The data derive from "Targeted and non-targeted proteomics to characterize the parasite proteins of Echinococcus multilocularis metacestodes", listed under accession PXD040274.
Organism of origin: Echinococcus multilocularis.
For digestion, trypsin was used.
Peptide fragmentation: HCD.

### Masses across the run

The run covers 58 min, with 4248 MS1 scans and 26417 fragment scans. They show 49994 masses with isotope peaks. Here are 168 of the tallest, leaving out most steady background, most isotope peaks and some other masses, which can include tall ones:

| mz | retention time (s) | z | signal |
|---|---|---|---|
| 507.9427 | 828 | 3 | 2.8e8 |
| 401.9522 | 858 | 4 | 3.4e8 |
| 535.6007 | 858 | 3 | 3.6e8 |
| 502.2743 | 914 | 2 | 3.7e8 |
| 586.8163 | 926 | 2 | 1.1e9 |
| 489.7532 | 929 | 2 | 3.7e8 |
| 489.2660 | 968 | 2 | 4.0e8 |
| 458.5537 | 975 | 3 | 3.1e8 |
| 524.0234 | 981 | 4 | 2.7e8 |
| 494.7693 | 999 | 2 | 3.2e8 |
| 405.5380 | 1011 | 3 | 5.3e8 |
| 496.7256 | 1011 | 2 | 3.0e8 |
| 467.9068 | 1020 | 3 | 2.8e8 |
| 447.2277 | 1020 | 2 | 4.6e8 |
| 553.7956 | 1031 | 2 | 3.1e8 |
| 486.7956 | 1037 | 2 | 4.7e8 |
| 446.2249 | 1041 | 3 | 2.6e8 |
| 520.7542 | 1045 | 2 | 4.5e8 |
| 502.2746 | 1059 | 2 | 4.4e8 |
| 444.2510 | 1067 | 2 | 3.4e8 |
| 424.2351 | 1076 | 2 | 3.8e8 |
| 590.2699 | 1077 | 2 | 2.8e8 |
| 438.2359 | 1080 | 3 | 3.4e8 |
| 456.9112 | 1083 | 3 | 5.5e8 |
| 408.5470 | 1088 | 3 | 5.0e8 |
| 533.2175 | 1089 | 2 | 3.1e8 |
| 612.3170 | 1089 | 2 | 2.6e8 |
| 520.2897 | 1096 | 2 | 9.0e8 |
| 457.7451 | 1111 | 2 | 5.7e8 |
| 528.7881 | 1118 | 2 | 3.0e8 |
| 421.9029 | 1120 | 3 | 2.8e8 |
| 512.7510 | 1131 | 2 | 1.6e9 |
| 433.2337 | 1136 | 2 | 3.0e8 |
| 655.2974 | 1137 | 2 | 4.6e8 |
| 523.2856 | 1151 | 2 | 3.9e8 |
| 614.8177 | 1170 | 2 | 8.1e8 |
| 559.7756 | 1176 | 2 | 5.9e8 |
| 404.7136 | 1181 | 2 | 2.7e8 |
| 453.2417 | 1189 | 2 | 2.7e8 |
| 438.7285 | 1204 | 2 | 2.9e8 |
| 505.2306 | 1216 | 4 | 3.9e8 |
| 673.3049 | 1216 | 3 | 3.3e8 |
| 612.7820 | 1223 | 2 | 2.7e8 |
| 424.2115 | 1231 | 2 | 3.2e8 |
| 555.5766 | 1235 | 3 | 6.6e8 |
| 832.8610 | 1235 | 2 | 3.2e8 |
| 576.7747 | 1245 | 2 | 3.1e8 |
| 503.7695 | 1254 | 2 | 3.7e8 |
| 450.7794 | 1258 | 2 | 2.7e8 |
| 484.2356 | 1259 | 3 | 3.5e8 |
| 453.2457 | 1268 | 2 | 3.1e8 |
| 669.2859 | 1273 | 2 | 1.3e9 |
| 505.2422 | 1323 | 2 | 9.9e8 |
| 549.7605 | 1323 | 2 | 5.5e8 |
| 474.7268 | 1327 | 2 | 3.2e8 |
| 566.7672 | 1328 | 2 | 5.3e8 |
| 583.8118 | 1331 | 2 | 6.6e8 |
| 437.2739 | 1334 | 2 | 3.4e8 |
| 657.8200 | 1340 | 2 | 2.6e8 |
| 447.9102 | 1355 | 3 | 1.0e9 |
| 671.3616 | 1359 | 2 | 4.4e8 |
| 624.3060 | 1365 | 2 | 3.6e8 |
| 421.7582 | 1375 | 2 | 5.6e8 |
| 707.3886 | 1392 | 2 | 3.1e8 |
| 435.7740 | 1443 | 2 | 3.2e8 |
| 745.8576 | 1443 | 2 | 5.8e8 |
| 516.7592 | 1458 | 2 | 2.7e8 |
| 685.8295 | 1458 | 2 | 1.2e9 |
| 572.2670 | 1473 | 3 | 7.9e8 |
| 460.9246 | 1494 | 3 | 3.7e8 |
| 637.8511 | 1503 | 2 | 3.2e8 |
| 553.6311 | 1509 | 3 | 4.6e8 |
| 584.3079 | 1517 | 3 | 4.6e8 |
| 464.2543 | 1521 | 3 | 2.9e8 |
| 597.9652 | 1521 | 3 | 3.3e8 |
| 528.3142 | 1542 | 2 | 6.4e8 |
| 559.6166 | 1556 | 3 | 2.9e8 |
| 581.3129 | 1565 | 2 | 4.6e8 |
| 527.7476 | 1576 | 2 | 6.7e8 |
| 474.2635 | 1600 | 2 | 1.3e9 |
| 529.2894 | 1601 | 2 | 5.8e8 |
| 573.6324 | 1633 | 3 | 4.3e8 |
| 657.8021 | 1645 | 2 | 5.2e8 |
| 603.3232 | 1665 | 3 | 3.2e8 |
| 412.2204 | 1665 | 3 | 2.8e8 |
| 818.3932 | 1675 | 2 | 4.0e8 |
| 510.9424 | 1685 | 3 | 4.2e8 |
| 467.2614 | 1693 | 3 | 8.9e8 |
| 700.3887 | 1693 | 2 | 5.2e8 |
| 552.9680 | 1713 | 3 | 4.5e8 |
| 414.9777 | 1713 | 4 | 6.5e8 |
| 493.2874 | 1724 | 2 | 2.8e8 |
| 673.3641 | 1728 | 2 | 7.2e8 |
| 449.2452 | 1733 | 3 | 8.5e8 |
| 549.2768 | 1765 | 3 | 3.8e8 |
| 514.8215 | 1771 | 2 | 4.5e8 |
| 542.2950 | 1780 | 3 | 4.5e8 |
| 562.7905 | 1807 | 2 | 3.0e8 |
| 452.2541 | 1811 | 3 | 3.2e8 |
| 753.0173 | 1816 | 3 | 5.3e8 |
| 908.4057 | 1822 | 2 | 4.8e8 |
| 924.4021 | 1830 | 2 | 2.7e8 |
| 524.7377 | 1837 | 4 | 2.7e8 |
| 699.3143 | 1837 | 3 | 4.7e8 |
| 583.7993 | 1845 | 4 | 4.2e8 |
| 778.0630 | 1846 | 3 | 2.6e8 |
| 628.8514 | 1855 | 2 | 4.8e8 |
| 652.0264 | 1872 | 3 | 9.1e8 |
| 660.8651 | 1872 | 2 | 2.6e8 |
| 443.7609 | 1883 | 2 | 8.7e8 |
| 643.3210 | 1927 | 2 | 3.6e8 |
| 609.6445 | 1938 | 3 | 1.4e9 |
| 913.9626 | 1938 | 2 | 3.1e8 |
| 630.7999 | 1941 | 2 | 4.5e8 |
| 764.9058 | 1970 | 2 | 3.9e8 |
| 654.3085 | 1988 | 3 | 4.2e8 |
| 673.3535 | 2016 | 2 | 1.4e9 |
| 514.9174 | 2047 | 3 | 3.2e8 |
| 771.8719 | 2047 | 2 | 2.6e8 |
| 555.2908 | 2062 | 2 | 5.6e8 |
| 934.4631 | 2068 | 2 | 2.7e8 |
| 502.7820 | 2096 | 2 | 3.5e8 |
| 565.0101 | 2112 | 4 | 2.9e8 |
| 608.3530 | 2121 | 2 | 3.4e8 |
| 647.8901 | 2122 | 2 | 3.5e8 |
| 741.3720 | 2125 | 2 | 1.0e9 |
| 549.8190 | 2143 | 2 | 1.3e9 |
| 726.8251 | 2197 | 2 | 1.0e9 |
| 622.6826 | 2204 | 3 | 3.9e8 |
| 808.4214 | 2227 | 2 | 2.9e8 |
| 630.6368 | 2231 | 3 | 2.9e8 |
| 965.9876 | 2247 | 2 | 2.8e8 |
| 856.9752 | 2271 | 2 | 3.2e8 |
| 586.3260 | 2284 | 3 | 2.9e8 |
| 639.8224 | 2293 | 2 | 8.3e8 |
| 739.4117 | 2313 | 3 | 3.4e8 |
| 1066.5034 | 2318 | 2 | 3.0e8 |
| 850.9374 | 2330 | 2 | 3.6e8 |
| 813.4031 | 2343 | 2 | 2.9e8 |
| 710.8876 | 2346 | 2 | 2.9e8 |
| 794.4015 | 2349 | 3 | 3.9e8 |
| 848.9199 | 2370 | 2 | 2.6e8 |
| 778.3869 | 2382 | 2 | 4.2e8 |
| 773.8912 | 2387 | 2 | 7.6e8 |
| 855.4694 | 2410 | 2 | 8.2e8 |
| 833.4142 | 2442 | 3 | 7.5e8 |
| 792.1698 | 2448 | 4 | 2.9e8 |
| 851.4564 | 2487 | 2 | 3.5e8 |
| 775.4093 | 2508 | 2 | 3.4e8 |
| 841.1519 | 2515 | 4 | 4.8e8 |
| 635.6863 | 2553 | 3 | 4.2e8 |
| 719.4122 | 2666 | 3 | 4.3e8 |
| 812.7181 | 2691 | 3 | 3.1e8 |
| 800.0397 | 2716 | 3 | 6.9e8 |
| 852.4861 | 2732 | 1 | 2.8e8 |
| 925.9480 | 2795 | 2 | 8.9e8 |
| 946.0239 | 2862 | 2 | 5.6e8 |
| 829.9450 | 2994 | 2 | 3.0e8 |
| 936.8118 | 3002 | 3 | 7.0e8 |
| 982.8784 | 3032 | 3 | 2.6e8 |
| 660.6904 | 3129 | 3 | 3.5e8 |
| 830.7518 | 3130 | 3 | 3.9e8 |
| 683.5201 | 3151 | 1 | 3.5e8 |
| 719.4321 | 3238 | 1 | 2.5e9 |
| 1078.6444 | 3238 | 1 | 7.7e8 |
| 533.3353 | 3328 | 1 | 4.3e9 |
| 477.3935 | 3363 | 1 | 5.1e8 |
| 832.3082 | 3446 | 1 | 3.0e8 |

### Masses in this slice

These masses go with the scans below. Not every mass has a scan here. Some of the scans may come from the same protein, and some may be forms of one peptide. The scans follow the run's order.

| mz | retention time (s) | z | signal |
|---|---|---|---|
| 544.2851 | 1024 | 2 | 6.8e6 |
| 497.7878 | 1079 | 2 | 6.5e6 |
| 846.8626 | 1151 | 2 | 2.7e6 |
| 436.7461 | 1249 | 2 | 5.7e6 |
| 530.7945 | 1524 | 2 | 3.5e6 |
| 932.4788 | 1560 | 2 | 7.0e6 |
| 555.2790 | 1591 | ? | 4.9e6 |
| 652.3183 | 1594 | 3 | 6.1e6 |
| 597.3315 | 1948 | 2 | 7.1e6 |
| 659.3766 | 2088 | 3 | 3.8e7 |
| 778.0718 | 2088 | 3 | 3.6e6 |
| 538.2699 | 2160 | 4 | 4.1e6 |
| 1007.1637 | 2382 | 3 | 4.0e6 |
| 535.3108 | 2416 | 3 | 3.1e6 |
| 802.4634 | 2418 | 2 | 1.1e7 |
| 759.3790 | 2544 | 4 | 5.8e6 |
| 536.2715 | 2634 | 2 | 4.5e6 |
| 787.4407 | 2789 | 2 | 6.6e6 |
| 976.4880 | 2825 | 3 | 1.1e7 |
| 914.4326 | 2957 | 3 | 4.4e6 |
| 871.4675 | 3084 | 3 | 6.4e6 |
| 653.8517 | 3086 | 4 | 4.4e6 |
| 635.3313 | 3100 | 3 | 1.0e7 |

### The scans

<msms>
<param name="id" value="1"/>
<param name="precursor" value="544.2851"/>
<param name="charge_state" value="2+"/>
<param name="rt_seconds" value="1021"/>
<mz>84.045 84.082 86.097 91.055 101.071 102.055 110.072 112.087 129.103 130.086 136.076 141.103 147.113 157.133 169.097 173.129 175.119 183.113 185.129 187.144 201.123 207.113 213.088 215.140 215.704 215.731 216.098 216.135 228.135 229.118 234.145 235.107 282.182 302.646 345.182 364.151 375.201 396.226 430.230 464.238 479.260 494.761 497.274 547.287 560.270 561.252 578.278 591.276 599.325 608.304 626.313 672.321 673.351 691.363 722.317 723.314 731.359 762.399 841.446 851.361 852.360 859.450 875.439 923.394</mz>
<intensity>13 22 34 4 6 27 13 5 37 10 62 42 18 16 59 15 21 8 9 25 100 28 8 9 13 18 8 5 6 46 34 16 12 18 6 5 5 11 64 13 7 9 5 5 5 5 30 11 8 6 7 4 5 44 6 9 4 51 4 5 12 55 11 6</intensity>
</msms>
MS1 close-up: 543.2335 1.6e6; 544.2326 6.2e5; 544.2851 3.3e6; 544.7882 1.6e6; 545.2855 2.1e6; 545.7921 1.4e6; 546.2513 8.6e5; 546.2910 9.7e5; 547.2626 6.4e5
Annotation:
147.113 → y1
234.145 → y2
464.238 → y4
578.278 → y5
691.363 → y6
762.399 → y7
859.450 → y8
430.230 → y8(2+)
229.118 → b2
129.103 → y1-18
130.086 → y1-17
216.135 → y2-18
560.270 → y5-18
561.252 → y5-17
673.351 → y6-18
841.446 → y8-18
201.123 → a2
141.103 → internal PA-28
157.133 → internal AI-28
169.097 → internal PA
185.129 → internal AI
216.098 → internal NT
228.135 → internal IN
282.182 → internal PAI
396.226 → internal PAIN
497.274 → internal PAINT
626.313 → internal PAINTE
84.045 → imm E-18
84.082 → imm K-17
86.097 → imm L/I
102.055 → imm E
Top candidate: VEPAINTESK
Match confidence: firm
Next best: none close

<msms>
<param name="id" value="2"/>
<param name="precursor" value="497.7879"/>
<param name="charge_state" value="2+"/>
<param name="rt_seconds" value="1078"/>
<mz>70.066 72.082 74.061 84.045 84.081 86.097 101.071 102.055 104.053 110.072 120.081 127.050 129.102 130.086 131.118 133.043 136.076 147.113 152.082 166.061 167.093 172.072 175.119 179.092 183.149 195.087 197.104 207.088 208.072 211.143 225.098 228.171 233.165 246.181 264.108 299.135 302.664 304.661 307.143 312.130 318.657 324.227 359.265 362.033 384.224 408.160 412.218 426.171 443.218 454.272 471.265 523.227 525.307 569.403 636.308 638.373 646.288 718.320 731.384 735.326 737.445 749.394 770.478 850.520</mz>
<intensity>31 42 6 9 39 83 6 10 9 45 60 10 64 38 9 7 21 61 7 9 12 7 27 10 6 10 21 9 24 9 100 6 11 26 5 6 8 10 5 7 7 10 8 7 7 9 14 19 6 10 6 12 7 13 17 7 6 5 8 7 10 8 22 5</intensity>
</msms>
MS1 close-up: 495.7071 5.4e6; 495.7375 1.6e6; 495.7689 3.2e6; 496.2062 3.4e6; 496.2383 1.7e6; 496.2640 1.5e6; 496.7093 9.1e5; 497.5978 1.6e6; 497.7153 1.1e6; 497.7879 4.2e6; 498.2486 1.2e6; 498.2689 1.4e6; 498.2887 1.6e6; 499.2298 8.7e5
Annotation:
147.113 → y1
246.181 → y2
359.265 → y3
569.403 → y5
770.478 → y7
454.272 → y8(2+)
225.098 → b2
312.130 → b3
426.171 → b4
523.227 → b5
636.308 → b6
318.657 → b6(2+)
749.394 → b7
129.102 → y1-18
130.086 → y1-17
228.171 → y2-18
207.088 → b2-18
408.160 → b4-18
731.384 → b7-18
197.104 → a2
183.149 → internal PL-28
211.143 → internal PL
299.135 → internal SNP
324.227 → internal PLL
412.218 → internal SNPL
70.066 → imm P
72.082 → imm V
84.081 → imm K-17
86.097 → imm L/I
110.072 → imm H
Top candidate: SHSNPLLVK
Match confidence: firm
Next best: none close

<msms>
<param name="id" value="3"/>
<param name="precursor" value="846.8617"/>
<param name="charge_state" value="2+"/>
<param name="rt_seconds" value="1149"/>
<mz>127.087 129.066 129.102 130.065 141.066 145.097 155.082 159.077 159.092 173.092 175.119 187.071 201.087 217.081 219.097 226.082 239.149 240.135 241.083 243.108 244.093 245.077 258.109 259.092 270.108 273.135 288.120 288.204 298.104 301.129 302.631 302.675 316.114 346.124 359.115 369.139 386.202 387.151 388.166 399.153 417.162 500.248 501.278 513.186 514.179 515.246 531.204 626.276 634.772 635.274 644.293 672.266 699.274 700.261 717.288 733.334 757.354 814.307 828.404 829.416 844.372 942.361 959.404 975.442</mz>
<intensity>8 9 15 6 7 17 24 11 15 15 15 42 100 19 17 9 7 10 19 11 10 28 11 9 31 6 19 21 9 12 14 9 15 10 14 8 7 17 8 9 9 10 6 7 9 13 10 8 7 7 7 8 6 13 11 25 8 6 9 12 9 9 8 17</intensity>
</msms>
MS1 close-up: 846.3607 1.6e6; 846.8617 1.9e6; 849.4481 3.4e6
Annotation: none
Top candidate: no peptide assigned

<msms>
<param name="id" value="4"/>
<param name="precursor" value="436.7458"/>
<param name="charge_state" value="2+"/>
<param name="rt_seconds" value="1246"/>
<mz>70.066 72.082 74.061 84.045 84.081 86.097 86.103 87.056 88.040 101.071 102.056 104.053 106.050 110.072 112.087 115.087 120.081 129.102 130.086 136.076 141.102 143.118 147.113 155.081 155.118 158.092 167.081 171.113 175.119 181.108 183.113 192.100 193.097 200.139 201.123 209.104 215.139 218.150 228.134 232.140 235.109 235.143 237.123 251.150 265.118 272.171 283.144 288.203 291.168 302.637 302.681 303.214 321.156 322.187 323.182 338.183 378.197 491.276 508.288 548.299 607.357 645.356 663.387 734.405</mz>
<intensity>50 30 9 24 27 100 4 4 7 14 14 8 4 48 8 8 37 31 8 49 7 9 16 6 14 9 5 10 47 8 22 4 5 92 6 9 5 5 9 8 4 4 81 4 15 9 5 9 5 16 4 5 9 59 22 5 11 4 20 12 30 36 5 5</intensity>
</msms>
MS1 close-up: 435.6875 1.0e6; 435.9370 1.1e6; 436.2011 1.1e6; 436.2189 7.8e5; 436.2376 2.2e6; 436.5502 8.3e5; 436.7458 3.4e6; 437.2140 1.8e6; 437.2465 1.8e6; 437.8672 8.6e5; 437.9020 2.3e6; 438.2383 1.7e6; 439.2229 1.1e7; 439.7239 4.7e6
Annotation:
147.113 → y1
291.168 → y3
378.197 → y4
491.276 → y5
548.299 → y6
645.356 → y7
323.182 → y7(2+)
228.134 → b2
129.102 → y1-18
130.086 → y1-17
87.056 → a1
200.139 → a2
70.066 → imm P
84.081 → imm K-17
86.097 → imm L/I
Top candidate: NLPGLSGSK
Match confidence: firm
Next best: none close

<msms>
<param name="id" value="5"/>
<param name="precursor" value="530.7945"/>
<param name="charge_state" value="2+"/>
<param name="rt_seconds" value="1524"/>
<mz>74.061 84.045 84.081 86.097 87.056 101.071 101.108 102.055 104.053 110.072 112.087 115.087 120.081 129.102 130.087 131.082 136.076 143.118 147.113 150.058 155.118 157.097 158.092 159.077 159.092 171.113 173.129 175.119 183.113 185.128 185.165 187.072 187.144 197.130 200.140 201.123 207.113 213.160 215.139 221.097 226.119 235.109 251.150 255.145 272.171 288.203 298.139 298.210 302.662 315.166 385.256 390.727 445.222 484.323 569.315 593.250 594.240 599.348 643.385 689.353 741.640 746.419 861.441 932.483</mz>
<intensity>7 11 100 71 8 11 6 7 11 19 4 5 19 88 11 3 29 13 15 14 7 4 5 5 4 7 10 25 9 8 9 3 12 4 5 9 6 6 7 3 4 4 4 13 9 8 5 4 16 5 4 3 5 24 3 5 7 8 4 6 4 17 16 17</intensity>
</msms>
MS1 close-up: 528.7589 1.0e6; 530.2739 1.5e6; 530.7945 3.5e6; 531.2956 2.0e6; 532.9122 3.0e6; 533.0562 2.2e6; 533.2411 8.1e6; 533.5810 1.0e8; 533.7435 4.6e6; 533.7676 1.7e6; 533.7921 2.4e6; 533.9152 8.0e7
Annotation:
175.119 → y1
272.171 → y2
385.256 → y3
484.323 → y4
599.348 → y5
746.419 → y6
861.441 → y7
932.483 → y8
200.140 → b2
315.166 → b3
158.092 → y1-17
255.145 → y2-17
183.113 → b2-17
298.139 → b3-17
101.108 → a1
84.081 → imm K-17
86.097 → imm L/I
112.087 → imm R-17
120.081 → imm F
Top candidate: KADFDVLPR
Match confidence: firm
Next best: none close

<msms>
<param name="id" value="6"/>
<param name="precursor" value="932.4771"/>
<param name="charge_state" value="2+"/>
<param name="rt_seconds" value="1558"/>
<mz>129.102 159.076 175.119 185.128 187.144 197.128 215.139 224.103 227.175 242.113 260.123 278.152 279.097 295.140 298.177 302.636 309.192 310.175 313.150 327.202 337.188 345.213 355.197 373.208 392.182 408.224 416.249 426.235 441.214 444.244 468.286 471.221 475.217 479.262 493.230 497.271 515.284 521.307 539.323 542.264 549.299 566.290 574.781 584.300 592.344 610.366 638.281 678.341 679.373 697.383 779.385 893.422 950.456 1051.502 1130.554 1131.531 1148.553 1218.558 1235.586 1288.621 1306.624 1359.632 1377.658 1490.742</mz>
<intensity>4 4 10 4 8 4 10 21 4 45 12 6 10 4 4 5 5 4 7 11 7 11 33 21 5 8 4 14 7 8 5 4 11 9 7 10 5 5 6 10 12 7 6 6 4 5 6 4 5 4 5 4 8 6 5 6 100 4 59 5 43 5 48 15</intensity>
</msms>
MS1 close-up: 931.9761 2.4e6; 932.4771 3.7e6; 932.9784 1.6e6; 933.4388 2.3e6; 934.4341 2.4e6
Annotation:
175.119 → y1
549.299 → y5
678.341 → y6
779.385 → y7
950.456 → y9
1051.502 → y10
1148.553 → y11
574.781 → y11(2+)
1235.586 → y12
1306.624 → y13
1377.658 → y14
1490.742 → y15
159.076 → b2
260.123 → b3
373.208 → b4
1131.531 → y11-17
1218.558 → y12-17
1288.621 → y13-18
242.113 → b3-18
355.197 → b4-18
468.286 → b5-18
539.323 → b6-18
697.383 → b8-18
345.213 → a4
185.128 → internal IA
187.144 → internal TI-28
197.128 → internal TI-18
215.139 → internal TI
227.175 → internal II
471.221 → internal PTGNT
Top candidate: GTTIIAASPTGNTESSSLR via the M+1 peak
Match confidence: firm
Next best: none close

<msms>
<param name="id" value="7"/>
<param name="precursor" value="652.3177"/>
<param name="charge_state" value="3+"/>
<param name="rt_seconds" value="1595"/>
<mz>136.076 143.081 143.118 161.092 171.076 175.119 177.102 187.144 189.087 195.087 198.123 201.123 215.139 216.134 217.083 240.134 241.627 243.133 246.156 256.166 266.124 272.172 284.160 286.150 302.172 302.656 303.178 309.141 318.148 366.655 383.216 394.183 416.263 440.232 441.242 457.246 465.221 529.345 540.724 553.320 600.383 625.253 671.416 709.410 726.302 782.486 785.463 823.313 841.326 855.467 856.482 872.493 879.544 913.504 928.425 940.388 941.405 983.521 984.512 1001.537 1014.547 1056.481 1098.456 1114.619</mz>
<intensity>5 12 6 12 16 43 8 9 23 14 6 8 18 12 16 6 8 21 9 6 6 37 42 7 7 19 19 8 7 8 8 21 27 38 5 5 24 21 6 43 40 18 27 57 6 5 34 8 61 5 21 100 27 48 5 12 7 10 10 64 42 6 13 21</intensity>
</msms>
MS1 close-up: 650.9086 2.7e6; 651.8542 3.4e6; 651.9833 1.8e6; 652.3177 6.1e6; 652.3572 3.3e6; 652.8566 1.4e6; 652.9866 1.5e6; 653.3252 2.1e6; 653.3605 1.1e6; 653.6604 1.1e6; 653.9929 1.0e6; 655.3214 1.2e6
Annotation:
175.119 → y1
246.156 → y2
383.216 → y3
440.232 → y4
553.320 → y5
709.410 → y7
856.482 → y8
913.504 → y9
1014.547 → y10
195.087 → b2
266.124 → b3
394.183 → b4
465.221 → b5
625.253 → b6
726.302 → b7
841.326 → b8
940.388 → b9
1098.456 → b11
823.313 → b8-18
540.724 → b11-18(2+)
189.087 → internal TD-28
201.123 → internal VT
217.083 → internal TD
Top candidate: HGAQAC(cam)TDVTGFGVLGHAR via the M+1 peak
Match confidence: firm
Next best: none close

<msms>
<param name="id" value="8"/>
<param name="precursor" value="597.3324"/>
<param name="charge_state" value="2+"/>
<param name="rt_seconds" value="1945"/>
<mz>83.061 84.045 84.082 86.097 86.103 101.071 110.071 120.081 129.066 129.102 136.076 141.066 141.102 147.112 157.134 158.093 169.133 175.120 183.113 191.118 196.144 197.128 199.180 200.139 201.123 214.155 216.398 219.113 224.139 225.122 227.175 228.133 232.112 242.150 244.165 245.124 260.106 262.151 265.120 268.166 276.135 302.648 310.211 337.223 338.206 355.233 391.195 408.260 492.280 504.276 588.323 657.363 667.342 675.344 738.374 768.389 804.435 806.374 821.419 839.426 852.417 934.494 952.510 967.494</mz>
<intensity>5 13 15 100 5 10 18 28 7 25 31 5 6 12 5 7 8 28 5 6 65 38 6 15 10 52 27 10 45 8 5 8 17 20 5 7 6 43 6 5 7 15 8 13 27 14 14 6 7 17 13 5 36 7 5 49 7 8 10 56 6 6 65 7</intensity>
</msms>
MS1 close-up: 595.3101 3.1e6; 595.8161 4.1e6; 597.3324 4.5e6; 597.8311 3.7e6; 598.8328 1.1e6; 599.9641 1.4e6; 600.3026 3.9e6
Annotation:
175.120 → y1
262.151 → y2
391.195 → y3
504.276 → y4
667.342 → y5
768.389 → y6
839.426 → y7
952.510 → y8
242.150 → b2
355.233 → b3
158.093 → y1-17
245.124 → y2-17
821.419 → y7-18
934.494 → y8-18
224.139 → b2-18
225.122 → b2-17
337.223 → b3-18
338.206 → b3-17
408.260 → b4-18
101.071 → a1
214.155 → a2
588.323 → prec-18(2+)
199.180 → internal LL-28
227.175 → internal LL
265.120 → internal TY
84.045 → imm E-18
86.097 → imm L/I
136.076 → imm Y
Top candidate: QLLATYLESR
Match confidence: firm
Next best: none close

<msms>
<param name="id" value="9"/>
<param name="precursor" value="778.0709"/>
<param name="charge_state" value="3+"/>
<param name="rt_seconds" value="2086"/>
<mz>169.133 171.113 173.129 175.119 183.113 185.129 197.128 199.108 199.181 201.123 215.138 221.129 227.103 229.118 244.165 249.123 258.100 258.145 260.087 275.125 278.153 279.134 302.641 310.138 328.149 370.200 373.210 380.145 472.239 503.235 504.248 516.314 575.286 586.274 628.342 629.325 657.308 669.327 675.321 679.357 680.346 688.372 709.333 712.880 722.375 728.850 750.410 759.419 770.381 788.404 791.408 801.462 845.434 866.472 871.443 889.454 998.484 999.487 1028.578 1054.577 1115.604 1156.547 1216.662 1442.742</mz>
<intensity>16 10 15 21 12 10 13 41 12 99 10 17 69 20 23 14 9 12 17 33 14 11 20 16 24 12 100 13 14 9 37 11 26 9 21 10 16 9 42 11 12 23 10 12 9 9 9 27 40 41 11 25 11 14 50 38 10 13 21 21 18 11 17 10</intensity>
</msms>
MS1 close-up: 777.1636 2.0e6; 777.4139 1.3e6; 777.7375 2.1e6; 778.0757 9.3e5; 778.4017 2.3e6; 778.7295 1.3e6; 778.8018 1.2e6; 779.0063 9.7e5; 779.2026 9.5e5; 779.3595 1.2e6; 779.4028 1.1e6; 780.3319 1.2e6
Annotation:
373.210 → y3
504.248 → y4
575.286 → y5
688.372 → y6
801.462 → y7
1028.578 → y10
1115.604 → y11
1216.662 → y12
1442.742 → y14
275.125 → b2
503.235 → b4
302.641 → b5(2+)
675.321 → b6
788.404 → b7
889.454 → b8
709.333 → b14(2+)
258.145 → y2-18
712.880 → y14-18(2+)
370.200 → b3-18
586.274 → b5-18
657.308 → b6-18
871.443 → b8-18
171.113 → internal GL
185.129 → internal AL
197.128 → internal LT-18
199.108 → internal TP
201.123 → internal LD-28
215.138 → internal LT
227.103 → internal PE
229.118 → internal LD
310.138 → internal TPE-18
328.149 → internal TPE
Top candidate: HHLDTALTPETSGGLLIAMPEK via the M+1 peak
Match confidence: firm
Next best: none close

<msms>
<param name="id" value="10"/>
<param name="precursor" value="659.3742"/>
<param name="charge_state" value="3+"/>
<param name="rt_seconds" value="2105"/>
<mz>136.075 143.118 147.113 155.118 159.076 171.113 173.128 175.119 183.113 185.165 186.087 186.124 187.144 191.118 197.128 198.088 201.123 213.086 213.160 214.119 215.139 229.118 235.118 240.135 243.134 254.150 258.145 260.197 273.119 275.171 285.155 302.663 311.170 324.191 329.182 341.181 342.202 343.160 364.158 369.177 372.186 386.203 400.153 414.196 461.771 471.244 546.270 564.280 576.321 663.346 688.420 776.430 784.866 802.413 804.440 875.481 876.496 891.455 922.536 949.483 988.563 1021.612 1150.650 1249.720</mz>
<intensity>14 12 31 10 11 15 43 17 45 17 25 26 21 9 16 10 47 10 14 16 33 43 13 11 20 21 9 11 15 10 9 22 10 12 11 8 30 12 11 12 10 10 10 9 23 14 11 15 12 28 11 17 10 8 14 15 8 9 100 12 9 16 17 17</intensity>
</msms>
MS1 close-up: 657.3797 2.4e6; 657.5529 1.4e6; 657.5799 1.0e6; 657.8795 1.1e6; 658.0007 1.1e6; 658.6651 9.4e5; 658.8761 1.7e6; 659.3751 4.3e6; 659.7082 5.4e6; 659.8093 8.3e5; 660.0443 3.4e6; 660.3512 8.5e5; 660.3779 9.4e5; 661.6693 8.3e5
Annotation:
147.113 → y1
260.197 → y2
688.420 → y6
922.536 → y8
461.771 → y8(2+)
1021.612 → y9
1150.650 → y10
1249.720 → y11
201.123 → b2
386.203 → b4
183.113 → b2-18
254.150 → b3-18
369.177 → b4-17
173.128 → a2
988.563 → prec(2+)
273.119 → internal SAN
285.155 → internal ANV
324.191 → internal VEI-18
342.202 → internal VEI
343.160 → internal NVE
372.186 → internal SANV
414.196 → internal ANVE
471.244 → internal EIVE
564.280 → internal PHETV
663.346 → internal PHETVV
Top candidate: LSANVEIVEVPHETVVLK
Match confidence: firm
Next best: none close

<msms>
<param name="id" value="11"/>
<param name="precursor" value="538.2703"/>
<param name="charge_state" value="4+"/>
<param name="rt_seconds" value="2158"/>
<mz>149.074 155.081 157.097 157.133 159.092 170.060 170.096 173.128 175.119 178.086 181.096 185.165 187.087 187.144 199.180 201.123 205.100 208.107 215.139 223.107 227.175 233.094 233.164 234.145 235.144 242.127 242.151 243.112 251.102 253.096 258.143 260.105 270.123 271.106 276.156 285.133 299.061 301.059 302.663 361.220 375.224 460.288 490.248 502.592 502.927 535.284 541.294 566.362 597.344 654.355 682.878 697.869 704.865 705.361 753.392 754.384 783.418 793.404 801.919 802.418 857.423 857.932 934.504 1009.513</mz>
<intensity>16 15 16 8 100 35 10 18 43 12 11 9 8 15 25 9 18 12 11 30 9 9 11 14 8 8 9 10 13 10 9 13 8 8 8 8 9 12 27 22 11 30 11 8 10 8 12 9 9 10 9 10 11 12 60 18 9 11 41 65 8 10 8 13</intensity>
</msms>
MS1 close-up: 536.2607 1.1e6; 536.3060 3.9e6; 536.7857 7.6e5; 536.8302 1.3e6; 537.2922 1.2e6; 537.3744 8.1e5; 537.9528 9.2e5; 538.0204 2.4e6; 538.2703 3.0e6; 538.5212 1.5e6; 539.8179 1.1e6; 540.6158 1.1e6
Annotation:
175.119 → y1
361.220 → y3
460.288 → y4
597.344 → y5
783.418 → y6
1009.513 → y8
704.865 → y11(2+)
753.392 → y12(2+)
502.592 → y12(3+)
801.919 → y13(2+)
793.404 → y13-17(2+)
270.123 → b2-18
159.092 → imm W
502.927 → y12(3+) 13C
705.361 → y11(2+) 13C
802.418 → y13(2+) 13C
Top candidate: WTMQPPGWRPEWHVSVR via the M+1 peak
Match confidence: firm
Next best: none close

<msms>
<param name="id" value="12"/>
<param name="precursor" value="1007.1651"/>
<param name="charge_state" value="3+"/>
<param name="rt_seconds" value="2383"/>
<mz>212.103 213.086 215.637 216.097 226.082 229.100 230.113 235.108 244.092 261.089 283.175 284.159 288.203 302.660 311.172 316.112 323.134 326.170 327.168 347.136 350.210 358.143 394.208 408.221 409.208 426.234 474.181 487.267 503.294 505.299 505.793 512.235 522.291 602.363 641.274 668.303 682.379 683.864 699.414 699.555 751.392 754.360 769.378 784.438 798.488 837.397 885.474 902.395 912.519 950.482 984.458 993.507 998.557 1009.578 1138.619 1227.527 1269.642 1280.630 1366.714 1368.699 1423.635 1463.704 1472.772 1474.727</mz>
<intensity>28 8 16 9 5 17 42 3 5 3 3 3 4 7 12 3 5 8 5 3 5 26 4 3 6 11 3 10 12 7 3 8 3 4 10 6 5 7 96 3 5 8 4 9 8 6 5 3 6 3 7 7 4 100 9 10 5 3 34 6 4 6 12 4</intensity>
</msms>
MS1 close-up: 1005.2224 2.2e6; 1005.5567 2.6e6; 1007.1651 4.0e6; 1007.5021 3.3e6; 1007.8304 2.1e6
Annotation:
288.203 → y2
503.294 → y4
602.363 → y5
699.414 → y6
350.210 → y6(2+)
798.488 → y7
912.519 → y8
1009.578 → y9
505.299 → y9(2+)
1138.619 → y10
1269.642 → y11
1366.714 → y12
683.864 → y12(2+)
230.113 → b2
327.168 → b3
426.234 → b4
751.392 → b7
1280.630 → b12
682.379 → y6-17
212.103 → b2-18
213.086 → b2-17
408.221 → b4-18
409.208 → b4-17
216.097 → internal SQ
226.082 → internal EN-18
229.100 → internal PM
244.092 → internal EN
261.089 → internal ME
284.159 → internal PVS
311.172 → internal PNV
316.112 → internal GEE
326.170 → internal PDI
358.143 → internal EPM
474.181 → internal TENE
512.235 → internal PDIGE
522.291 → internal PVPDI
641.274 → internal PDIGEE
668.303 → internal PMEPNV
Top candidate: TQPVPDIGEEITENEPMEPNVPVSQIR via the M+1 peak
Match confidence: firm
Next best: none close

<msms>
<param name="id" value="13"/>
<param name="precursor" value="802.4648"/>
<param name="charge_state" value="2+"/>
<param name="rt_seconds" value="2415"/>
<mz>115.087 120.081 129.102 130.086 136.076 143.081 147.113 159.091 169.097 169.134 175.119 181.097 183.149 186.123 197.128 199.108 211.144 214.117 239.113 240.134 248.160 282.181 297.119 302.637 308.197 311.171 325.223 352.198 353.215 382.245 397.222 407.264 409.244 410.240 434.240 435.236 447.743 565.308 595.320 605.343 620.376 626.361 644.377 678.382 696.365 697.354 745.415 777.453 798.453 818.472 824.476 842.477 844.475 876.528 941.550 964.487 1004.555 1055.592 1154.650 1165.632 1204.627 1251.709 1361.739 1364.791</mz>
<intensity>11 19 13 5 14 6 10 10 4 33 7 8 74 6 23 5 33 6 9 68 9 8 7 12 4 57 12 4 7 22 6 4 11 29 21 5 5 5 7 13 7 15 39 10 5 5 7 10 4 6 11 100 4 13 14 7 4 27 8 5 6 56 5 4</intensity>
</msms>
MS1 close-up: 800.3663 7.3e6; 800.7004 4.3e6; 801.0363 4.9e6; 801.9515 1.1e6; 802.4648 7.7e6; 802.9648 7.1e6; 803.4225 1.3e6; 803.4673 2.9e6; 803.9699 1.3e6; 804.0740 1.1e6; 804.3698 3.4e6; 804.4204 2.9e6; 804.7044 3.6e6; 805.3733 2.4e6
Annotation:
147.113 → y1
248.160 → y2
434.240 → y3
644.377 → y5
842.477 → y7
941.550 → y8
1055.592 → y9
1154.650 → y10
1251.709 → y11
626.361 → y11(2+)
1364.791 → y12
143.081 → b2
240.134 → b3
353.215 → b4
129.102 → y1-18
130.086 → y1-17
115.087 → a2
325.223 → a4
169.097 → internal AP
169.134 → internal PV-28
181.097 → internal PT-18
183.149 → internal PL-28
186.123 → internal VN-28
197.128 → internal PV
199.108 → internal PT
211.144 → internal PL
214.117 → internal VN
282.181 → internal APL
308.197 → internal PLP
311.171 → internal PVN
397.222 → internal PIW
407.264 → internal PLPV
409.244 → internal PTPI
410.240 → internal PVNV
595.320 → internal PTPIW
620.376 → internal PLPVNV
159.091 → imm W
Top candidate: AAPLPVNVPTPIWTK
Match confidence: firm
Next best: none close

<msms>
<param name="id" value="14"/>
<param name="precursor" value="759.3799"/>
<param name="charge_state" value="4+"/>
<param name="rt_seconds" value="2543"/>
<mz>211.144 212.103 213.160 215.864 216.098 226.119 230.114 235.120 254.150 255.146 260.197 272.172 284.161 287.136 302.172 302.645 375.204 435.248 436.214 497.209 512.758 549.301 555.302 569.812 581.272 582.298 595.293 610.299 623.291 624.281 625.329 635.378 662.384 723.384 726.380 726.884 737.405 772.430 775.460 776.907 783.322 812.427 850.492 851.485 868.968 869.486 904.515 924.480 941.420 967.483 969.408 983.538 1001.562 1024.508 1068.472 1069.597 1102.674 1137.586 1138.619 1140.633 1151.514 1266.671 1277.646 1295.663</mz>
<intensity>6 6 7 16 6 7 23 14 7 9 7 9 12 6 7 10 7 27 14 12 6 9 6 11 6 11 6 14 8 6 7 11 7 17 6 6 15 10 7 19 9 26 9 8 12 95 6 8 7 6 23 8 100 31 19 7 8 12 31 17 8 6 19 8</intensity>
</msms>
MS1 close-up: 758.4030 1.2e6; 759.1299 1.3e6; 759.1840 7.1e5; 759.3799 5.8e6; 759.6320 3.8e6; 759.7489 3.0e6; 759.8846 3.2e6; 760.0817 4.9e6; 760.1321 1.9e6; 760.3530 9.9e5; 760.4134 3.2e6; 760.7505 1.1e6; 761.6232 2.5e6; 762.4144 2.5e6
Annotation:
436.214 → y4
549.301 → y5
662.384 → y6
775.460 → y7
904.515 → y8
1001.562 → y9
1138.619 → y10
569.812 → y10(2+)
1266.671 → y11
726.380 → y13(2+)
776.907 → y14(2+)
812.427 → y15(2+)
868.968 → y16(2+)
983.538 → y18(2+)
1295.663 → y23(2+)
581.272 → b6
783.322 → b8
969.408 → b9
1068.472 → b10
625.329 → y11-17(2+)
924.480 → y17-17(2+)
254.150 → b3-18
1151.514 → b11-18
212.103 → internal TQ-18
216.098 → internal TN
230.114 → internal TQ
235.120 → internal HP
287.136 → internal ATN
726.884 → y13(2+) 13C
Top candidate: GTLDGHSDWVTQLATNAQHPELLLSSSR via the M+1 peak
Match confidence: good
Next best: none close

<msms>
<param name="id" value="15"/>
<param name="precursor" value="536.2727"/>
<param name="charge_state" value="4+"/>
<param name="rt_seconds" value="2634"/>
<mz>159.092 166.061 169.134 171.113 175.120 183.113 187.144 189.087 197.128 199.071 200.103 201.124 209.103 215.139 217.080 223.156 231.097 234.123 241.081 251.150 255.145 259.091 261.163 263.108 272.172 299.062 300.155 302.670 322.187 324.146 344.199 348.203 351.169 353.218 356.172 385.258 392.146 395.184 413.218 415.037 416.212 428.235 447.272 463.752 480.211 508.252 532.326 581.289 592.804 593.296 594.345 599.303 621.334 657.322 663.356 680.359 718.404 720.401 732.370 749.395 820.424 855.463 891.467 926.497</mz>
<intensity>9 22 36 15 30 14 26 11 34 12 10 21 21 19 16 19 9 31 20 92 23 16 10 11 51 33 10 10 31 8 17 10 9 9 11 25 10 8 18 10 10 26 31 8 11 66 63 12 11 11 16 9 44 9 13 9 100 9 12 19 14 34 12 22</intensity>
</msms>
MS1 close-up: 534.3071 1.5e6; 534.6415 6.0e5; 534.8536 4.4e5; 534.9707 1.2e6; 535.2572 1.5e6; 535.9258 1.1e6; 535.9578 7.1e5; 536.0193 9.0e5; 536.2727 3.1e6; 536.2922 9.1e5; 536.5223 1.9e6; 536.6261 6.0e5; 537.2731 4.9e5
Annotation:
175.120 → y1
272.172 → y2
385.258 → y3
532.326 → y4
718.404 → y5
855.463 → y6
428.235 → y6(2+)
926.497 → y7
463.752 → y7(2+)
251.150 → b2
348.203 → b3
447.272 → b4
594.345 → b5
255.145 → y2-17
592.804 → y9-18(2+)
593.296 → y9-17(2+)
657.322 → y10-18(2+)
663.356 → b6-18
223.156 → a2
169.134 → internal PV-28
189.087 → internal SE-28
197.128 → internal PV
199.071 → internal SE-18
209.103 → internal AH
217.080 → internal SE
231.097 → internal EE-28
241.081 → internal EE-18
259.091 → internal EE
324.146 → internal HW
344.199 → internal PVF
356.172 → internal FAH
395.184 → internal AHW
159.092 → imm W
Top candidate: LHPVFSEEEFAHWFLPR via the M+1 peak
Match confidence: firm
Next best: none close

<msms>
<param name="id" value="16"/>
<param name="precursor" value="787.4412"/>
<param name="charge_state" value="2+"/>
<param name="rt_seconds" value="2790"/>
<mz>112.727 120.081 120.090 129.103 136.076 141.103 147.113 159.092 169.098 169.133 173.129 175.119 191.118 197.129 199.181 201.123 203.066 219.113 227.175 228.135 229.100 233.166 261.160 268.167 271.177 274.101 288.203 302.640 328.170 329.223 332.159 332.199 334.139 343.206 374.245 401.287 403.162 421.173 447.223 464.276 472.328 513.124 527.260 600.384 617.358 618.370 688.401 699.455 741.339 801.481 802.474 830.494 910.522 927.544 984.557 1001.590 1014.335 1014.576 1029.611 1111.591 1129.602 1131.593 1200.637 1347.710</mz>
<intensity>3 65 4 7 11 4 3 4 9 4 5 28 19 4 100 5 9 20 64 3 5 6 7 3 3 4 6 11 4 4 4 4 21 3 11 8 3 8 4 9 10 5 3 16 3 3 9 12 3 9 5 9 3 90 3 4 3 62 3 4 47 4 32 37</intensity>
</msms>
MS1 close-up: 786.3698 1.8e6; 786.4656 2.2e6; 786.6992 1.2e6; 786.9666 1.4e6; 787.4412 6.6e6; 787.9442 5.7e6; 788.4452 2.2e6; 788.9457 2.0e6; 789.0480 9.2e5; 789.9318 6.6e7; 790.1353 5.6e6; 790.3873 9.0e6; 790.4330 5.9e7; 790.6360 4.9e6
Annotation:
175.119 → y1
288.203 → y2
401.287 → y3
472.328 → y4
600.384 → y5
699.455 → y6
830.494 → y7
927.544 → y8
464.276 → y8(2+)
1014.576 → y9
1129.602 → y10
1200.637 → y11
1347.710 → y12
227.175 → b2
374.245 → b3
271.177 → y2-17
910.522 → y8-17
1111.591 → y10-18
199.181 → a2
191.118 → internal FA-28
203.066 → internal DS
219.113 → internal FA
228.135 → internal VQ
229.100 → internal PM
233.166 → internal IF-28
261.160 → internal IF
274.101 → internal ADS
328.170 → internal PMV
332.199 → internal IFA
334.139 → internal FAD
421.173 → internal FADS
447.223 → internal IFAD
120.081 → imm F
Top candidate: LIFADSPMVQALIR
Match confidence: firm
Next best: none close

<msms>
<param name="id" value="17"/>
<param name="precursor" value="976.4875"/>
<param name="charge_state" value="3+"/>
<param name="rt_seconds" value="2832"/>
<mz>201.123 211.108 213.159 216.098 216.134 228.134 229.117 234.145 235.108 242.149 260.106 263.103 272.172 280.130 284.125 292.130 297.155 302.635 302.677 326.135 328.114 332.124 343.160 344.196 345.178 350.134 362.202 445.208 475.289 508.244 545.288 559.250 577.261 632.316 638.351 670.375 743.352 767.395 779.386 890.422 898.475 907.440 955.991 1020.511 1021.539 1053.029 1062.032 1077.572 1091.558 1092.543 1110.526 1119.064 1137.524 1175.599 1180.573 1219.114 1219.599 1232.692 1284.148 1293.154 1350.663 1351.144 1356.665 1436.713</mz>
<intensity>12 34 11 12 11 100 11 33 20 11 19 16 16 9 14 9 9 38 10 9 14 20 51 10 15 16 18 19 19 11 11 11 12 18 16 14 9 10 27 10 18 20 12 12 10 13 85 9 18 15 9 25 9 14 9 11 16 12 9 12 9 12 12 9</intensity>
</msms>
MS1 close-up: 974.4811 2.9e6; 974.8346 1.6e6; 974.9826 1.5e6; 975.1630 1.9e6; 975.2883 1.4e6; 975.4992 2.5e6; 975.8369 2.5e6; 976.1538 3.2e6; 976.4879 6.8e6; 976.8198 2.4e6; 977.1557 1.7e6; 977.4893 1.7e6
Annotation:
234.145 → y2
362.202 → y3
475.289 → y4
638.351 → y5
767.395 → y6
1232.692 → y10
898.475 → y15(2+)
955.991 → y16(2+)
1062.032 → y18(2+)
1119.064 → y19(2+)
1175.599 → y20(2+)
1219.114 → y21(2+)
228.134 → b2
343.160 → b3
577.261 → b5
216.134 → y2-18
344.196 → y3-18
345.178 → y3-17
1053.029 → y18-18(2+)
1110.526 → y19-17(2+)
1284.148 → y22-17(2+)
211.108 → b2-17
326.135 → b3-17
559.250 → b5-18
201.123 → internal SL
213.159 → internal LV
216.098 → internal QS
229.117 → internal LD
235.108 → internal FS
242.149 → internal LQ
263.103 → internal DF
328.114 → internal PDD
332.124 → internal DFS-18
350.134 → internal DFS
Top candidate: NLDFSLNPDDTAYLDRPLVEYLQSK via the M+1 peak
Match confidence: firm
Next best: none close

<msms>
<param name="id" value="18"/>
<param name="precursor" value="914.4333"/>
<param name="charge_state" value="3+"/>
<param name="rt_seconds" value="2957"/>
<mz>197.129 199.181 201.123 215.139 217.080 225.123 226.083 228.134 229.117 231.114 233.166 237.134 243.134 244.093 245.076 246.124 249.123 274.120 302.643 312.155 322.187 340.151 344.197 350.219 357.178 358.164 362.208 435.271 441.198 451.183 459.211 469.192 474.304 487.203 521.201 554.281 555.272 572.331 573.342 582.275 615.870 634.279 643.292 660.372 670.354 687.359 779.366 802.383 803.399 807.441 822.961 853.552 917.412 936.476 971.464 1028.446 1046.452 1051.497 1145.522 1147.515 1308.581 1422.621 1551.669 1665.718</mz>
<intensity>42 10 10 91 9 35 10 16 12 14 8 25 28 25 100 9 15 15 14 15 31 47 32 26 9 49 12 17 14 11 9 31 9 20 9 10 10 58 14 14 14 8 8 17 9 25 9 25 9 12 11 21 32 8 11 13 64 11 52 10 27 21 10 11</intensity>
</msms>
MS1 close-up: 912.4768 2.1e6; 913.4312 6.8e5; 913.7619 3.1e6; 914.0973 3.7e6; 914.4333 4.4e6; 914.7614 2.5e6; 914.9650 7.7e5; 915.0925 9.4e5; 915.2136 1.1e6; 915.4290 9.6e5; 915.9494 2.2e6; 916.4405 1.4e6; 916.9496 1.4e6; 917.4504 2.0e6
Annotation:
322.187 → y2
435.271 → y3
572.331 → y4
687.359 → y5
802.383 → y6
917.412 → y7
459.211 → y7(2+)
1046.452 → y8
1145.522 → y9
1308.581 → y10
1422.621 → y11
1551.669 → y12
1665.718 → y13
243.134 → b2
358.164 → b3
487.203 → b4
1028.446 → y8-18
225.123 → b2-18
340.151 → b3-18
469.192 → b4-18
582.275 → b5-18
215.139 → a2
201.123 → internal LD-28
217.080 → internal DE-28
226.083 → internal NE-18
228.134 → internal LN
229.117 → internal LD
231.114 → internal FT-18
244.093 → internal NE
245.076 → internal DE
249.123 → internal FT
344.197 → internal LFT-18
357.178 → internal LNE
362.208 → internal LFT
521.201 → internal NENY
Top candidate: ELDELFTLLNENYVEDDDHIFR via the M+2 peak
Match confidence: firm
Next best: none close

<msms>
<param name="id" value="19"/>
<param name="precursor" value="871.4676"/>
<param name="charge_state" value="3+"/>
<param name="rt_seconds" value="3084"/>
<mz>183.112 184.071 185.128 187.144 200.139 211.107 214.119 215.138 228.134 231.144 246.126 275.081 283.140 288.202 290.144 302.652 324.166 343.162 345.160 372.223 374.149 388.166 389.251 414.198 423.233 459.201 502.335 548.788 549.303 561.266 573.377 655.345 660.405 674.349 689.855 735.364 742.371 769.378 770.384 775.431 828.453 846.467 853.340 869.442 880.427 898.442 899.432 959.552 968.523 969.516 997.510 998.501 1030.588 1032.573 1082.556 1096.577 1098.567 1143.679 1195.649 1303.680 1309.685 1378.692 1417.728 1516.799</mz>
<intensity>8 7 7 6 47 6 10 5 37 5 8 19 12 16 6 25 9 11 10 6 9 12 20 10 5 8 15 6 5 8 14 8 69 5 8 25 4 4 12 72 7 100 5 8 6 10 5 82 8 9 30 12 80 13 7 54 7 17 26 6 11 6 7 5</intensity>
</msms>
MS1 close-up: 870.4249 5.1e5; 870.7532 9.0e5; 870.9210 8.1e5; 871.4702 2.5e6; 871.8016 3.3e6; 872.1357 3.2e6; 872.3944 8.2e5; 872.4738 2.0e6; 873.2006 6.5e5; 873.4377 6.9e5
Annotation:
288.202 → y2
389.251 → y3
502.335 → y4
573.377 → y5
660.405 → y6
775.431 → y7
846.467 → y8
959.552 → y9
1030.588 → y10
1143.679 → y11
228.134 → b2
343.162 → b3
414.198 → b4
561.266 → b5
674.349 → b6
898.442 → b8
997.510 → b9
1096.577 → b10
548.788 → b10(2+)
1195.649 → b11
1309.685 → b12
655.345 → b12(2+)
735.364 → b13(2+)
372.223 → y3-17
828.453 → y8-18
211.107 → b2-17
880.427 → b8-18
200.139 → a2
969.516 → a9
185.128 → internal LA
187.144 → internal IT-28
214.119 → internal VN
215.138 → internal IT
275.081 → internal NC(cam)
324.166 → internal SHV
345.160 → internal C(cam)LA
374.149 → internal VNC(cam)
388.166 → internal NC(cam)L
423.233 → internal SHVV
459.201 → internal NC(cam)LA
Top candidate: NLDAFISHVVVNC(cam)LALADSAITLR
Match confidence: firm
Next best: none close

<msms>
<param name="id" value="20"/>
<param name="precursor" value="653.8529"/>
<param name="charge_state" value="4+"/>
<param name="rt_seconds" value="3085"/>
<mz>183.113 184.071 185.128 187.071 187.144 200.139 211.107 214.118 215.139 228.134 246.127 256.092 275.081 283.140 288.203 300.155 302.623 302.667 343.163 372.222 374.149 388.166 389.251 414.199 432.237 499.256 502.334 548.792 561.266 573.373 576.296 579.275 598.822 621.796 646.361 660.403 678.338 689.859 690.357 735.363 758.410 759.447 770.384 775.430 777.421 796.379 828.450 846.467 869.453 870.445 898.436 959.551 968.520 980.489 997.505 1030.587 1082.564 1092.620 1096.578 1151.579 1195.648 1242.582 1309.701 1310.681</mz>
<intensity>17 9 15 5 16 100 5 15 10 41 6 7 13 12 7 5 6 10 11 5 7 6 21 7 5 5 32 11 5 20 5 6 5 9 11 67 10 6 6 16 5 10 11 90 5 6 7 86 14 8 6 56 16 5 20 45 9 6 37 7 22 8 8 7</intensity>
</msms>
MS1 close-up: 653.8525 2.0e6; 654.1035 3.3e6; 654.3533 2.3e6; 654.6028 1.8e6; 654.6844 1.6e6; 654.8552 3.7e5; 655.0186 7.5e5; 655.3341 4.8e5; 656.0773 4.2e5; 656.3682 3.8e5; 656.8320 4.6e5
The same neutral mass as scan 19, at another charge and at about the same time. The peaks in common include scan 19's y3, y4, y5, y6, y7, y8, y9 and y10.
Annotation:
288.203 → y2
389.251 → y3
502.334 → y4
573.373 → y5
660.403 → y6
775.430 → y7
846.467 → y8
959.551 → y9
1030.587 → y10
228.134 → b2
343.163 → b3
414.199 → b4
561.266 → b5
898.436 → b8
997.505 → b9
499.256 → b9(2+)
1096.578 → b10
548.792 → b10(2+)
1195.648 → b11
735.363 → b13(2+)
372.222 → y3-17
758.410 → y7-17
828.450 → y8-18
211.107 → b2-17
980.489 → b9-17
200.139 → a2
870.445 → a8
185.128 → internal LA
187.071 → internal DA
187.144 → internal IT-28
214.118 → internal VN
215.139 → internal IT
275.081 → internal NC(cam)
300.155 → internal LDA
374.149 → internal VNC(cam)
388.166 → internal NC(cam)L
Top candidate: NLDAFISHVVVNC(cam)LALADSAITLR
Match confidence: firm
Next best: none close

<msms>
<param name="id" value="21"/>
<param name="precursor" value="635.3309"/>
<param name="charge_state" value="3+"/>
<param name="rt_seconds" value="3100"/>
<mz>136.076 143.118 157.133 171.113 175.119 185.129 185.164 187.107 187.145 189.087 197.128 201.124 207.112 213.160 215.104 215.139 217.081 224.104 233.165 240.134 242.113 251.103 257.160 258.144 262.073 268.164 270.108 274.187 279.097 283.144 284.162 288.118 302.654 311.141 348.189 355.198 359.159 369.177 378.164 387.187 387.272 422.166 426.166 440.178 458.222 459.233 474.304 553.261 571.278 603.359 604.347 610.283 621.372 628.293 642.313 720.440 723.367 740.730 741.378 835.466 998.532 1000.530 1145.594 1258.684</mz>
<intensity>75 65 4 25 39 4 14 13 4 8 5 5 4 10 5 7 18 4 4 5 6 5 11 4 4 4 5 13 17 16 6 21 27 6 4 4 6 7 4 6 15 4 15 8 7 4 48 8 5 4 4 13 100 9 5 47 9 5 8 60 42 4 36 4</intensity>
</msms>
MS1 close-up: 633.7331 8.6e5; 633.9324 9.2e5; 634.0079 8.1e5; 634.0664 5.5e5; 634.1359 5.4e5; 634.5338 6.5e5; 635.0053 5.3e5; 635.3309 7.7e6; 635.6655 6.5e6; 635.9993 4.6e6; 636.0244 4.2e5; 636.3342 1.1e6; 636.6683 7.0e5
Annotation:
175.119 → y1
274.187 → y2
387.272 → y3
474.304 → y4
621.372 → y5
720.440 → y6
835.466 → y7
998.532 → y8
1145.594 → y9
1258.684 → y10
171.113 → b2
258.144 → b3
387.187 → b4
458.222 → b5
257.160 → y2-17
603.359 → y5-18
604.347 → y5-17
240.134 → b3-18
369.177 → b4-18
628.293 → b7-18
741.378 → b8-18
143.118 → a2
185.164 → internal LV-28
187.107 → internal VS
187.145 → internal TI-28
189.087 → internal ST
197.128 → internal TI-18
201.124 → internal SL
213.160 → internal LV
215.104 → internal DV
215.139 → internal TI
217.081 → internal SE
251.103 → internal YD-28
270.108 → internal SEA-18
279.097 → internal YD
283.144 → internal FY-28
288.118 → internal SEA
311.141 → internal FY
348.189 → internal FSL
378.164 → internal YDV
426.166 → internal FYD
136.076 → imm Y
Top candidate: AVSEASTIFYDVFSLVR
Match confidence: firm
Next best: none close

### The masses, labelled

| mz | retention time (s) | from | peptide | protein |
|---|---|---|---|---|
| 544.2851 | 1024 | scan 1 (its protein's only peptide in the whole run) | VEPAINTESK | Small ribosomal subunit protein RACK1 (A0A068YN68) (rests on one peptide) |
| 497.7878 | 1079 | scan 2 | SHSNPLLVK | Rab protein geranylgeranyltransferase component (A0A068Y0F8) |
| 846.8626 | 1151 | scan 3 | unknown | - |
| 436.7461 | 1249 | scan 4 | NLPGLSGSK | Glycylpeptide N-tetradecanoyltransferase (A0A068YBS9) |
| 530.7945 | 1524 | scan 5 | KADFDVLPR | Rab protein geranylgeranyltransferase component (A0A068Y0F8) |
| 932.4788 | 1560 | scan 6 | GTTIIAASPTGNTESSSLR via the M+1 peak | Rab protein geranylgeranyltransferase component (A0A068Y0F8) |
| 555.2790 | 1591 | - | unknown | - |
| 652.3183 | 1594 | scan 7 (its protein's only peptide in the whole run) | HGAQAC(cam)TDVTGFGVLGHAR via the M+1 peak | Selenide, water dikinase (A0A068YEX5) (rests on one peptide) |
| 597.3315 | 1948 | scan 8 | QLLATYLESR | Glycylpeptide N-tetradecanoyltransferase (A0A068YBS9) |
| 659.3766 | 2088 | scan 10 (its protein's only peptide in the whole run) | LSANVEIVEVPHETVVLK | Selenide, water dikinase (A0A068YEX5) (rests on one peptide) |
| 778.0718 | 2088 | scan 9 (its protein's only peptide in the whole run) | HHLDTALTPETSGGLLIAMPEK via the M+1 peak | Selenide, water dikinase (A0A068YEX5) (rests on one peptide) |
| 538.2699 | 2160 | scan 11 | WTMQPPGWRPEWHVSVR via the M+1 peak | Glycylpeptide N-tetradecanoyltransferase (A0A068YBS9) |
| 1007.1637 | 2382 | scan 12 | TQPVPDIGEEITENEPMEPNVPVSQIR via the M+1 peak | Glycylpeptide N-tetradecanoyltransferase (A0A068YBS9) |
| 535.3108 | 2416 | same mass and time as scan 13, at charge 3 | AAPLPVNVPTPIWTK | Rab protein geranylgeranyltransferase component (A0A068Y0F8) |
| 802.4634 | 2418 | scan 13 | AAPLPVNVPTPIWTK | Rab protein geranylgeranyltransferase component (A0A068Y0F8) |
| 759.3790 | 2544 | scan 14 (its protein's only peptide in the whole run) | GTLDGHSDWVTQLATNAQHPELLLSSSR via the M+1 peak | Small ribosomal subunit protein RACK1 (A0A068YN68) (rests on one peptide) |
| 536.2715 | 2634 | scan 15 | LHPVFSEEEFAHWFLPR via the M+1 peak | Glycylpeptide N-tetradecanoyltransferase (A0A068YBS9) |
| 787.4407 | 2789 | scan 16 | LIFADSPMVQALIR | Rab protein geranylgeranyltransferase component (A0A068Y0F8) |
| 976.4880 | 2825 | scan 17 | NLDFSLNPDDTAYLDRPLVEYLQSK via the M+1 peak | Rab protein geranylgeranyltransferase component (A0A068Y0F8) |
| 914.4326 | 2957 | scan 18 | ELDELFTLLNENYVEDDDHIFR via the M+2 peak | Glycylpeptide N-tetradecanoyltransferase (A0A068YBS9) |
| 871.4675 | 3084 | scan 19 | NLDAFISHVVVNC(cam)LALADSAITLR | Rab protein geranylgeranyltransferase component (A0A068Y0F8) |
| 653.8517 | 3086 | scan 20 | NLDAFISHVVVNC(cam)LALADSAITLR | Rab protein geranylgeranyltransferase component (A0A068Y0F8) |
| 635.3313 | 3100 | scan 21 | AVSEASTIFYDVFSLVR | Rab protein geranylgeranyltransferase component (A0A068Y0F8) |

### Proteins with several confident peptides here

- Scans 1 and 14: 2 peptides of Small ribosomal subunit protein RACK1 (EmuJ_001132500, A0A068YN68). These scans cover residues 9-36 and 272-281 of its 320 residues.
- Scans 2, 5, 6, 13, 16, 17, 19, 20 and 21: 8 peptides of Rab protein geranylgeranyltransferase component (EmuJ_000522400, A0A068Y0F8). These scans cover residues 156-170, 179-201, 228-255, 306-330, 332-355 and 593-609 of its 719 residues.
- Scans 4, 8, 11, 12, 15 and 18: 6 peptides of Glycylpeptide N-tetradecanoyltransferase (EmuJ_000721200, A0A068YBS9). These scans cover residues 58-66, 80-106, 128-149, 159-175, 311-320 and 323-339 of its 497 residues.
- Scans 7, 9 and 10: 3 peptides of Selenide, water dikinase (EmuJ_001082900, A0A068YEX5). These scans cover residues 224-242, 276-297 and 334-351 of its 351 residues.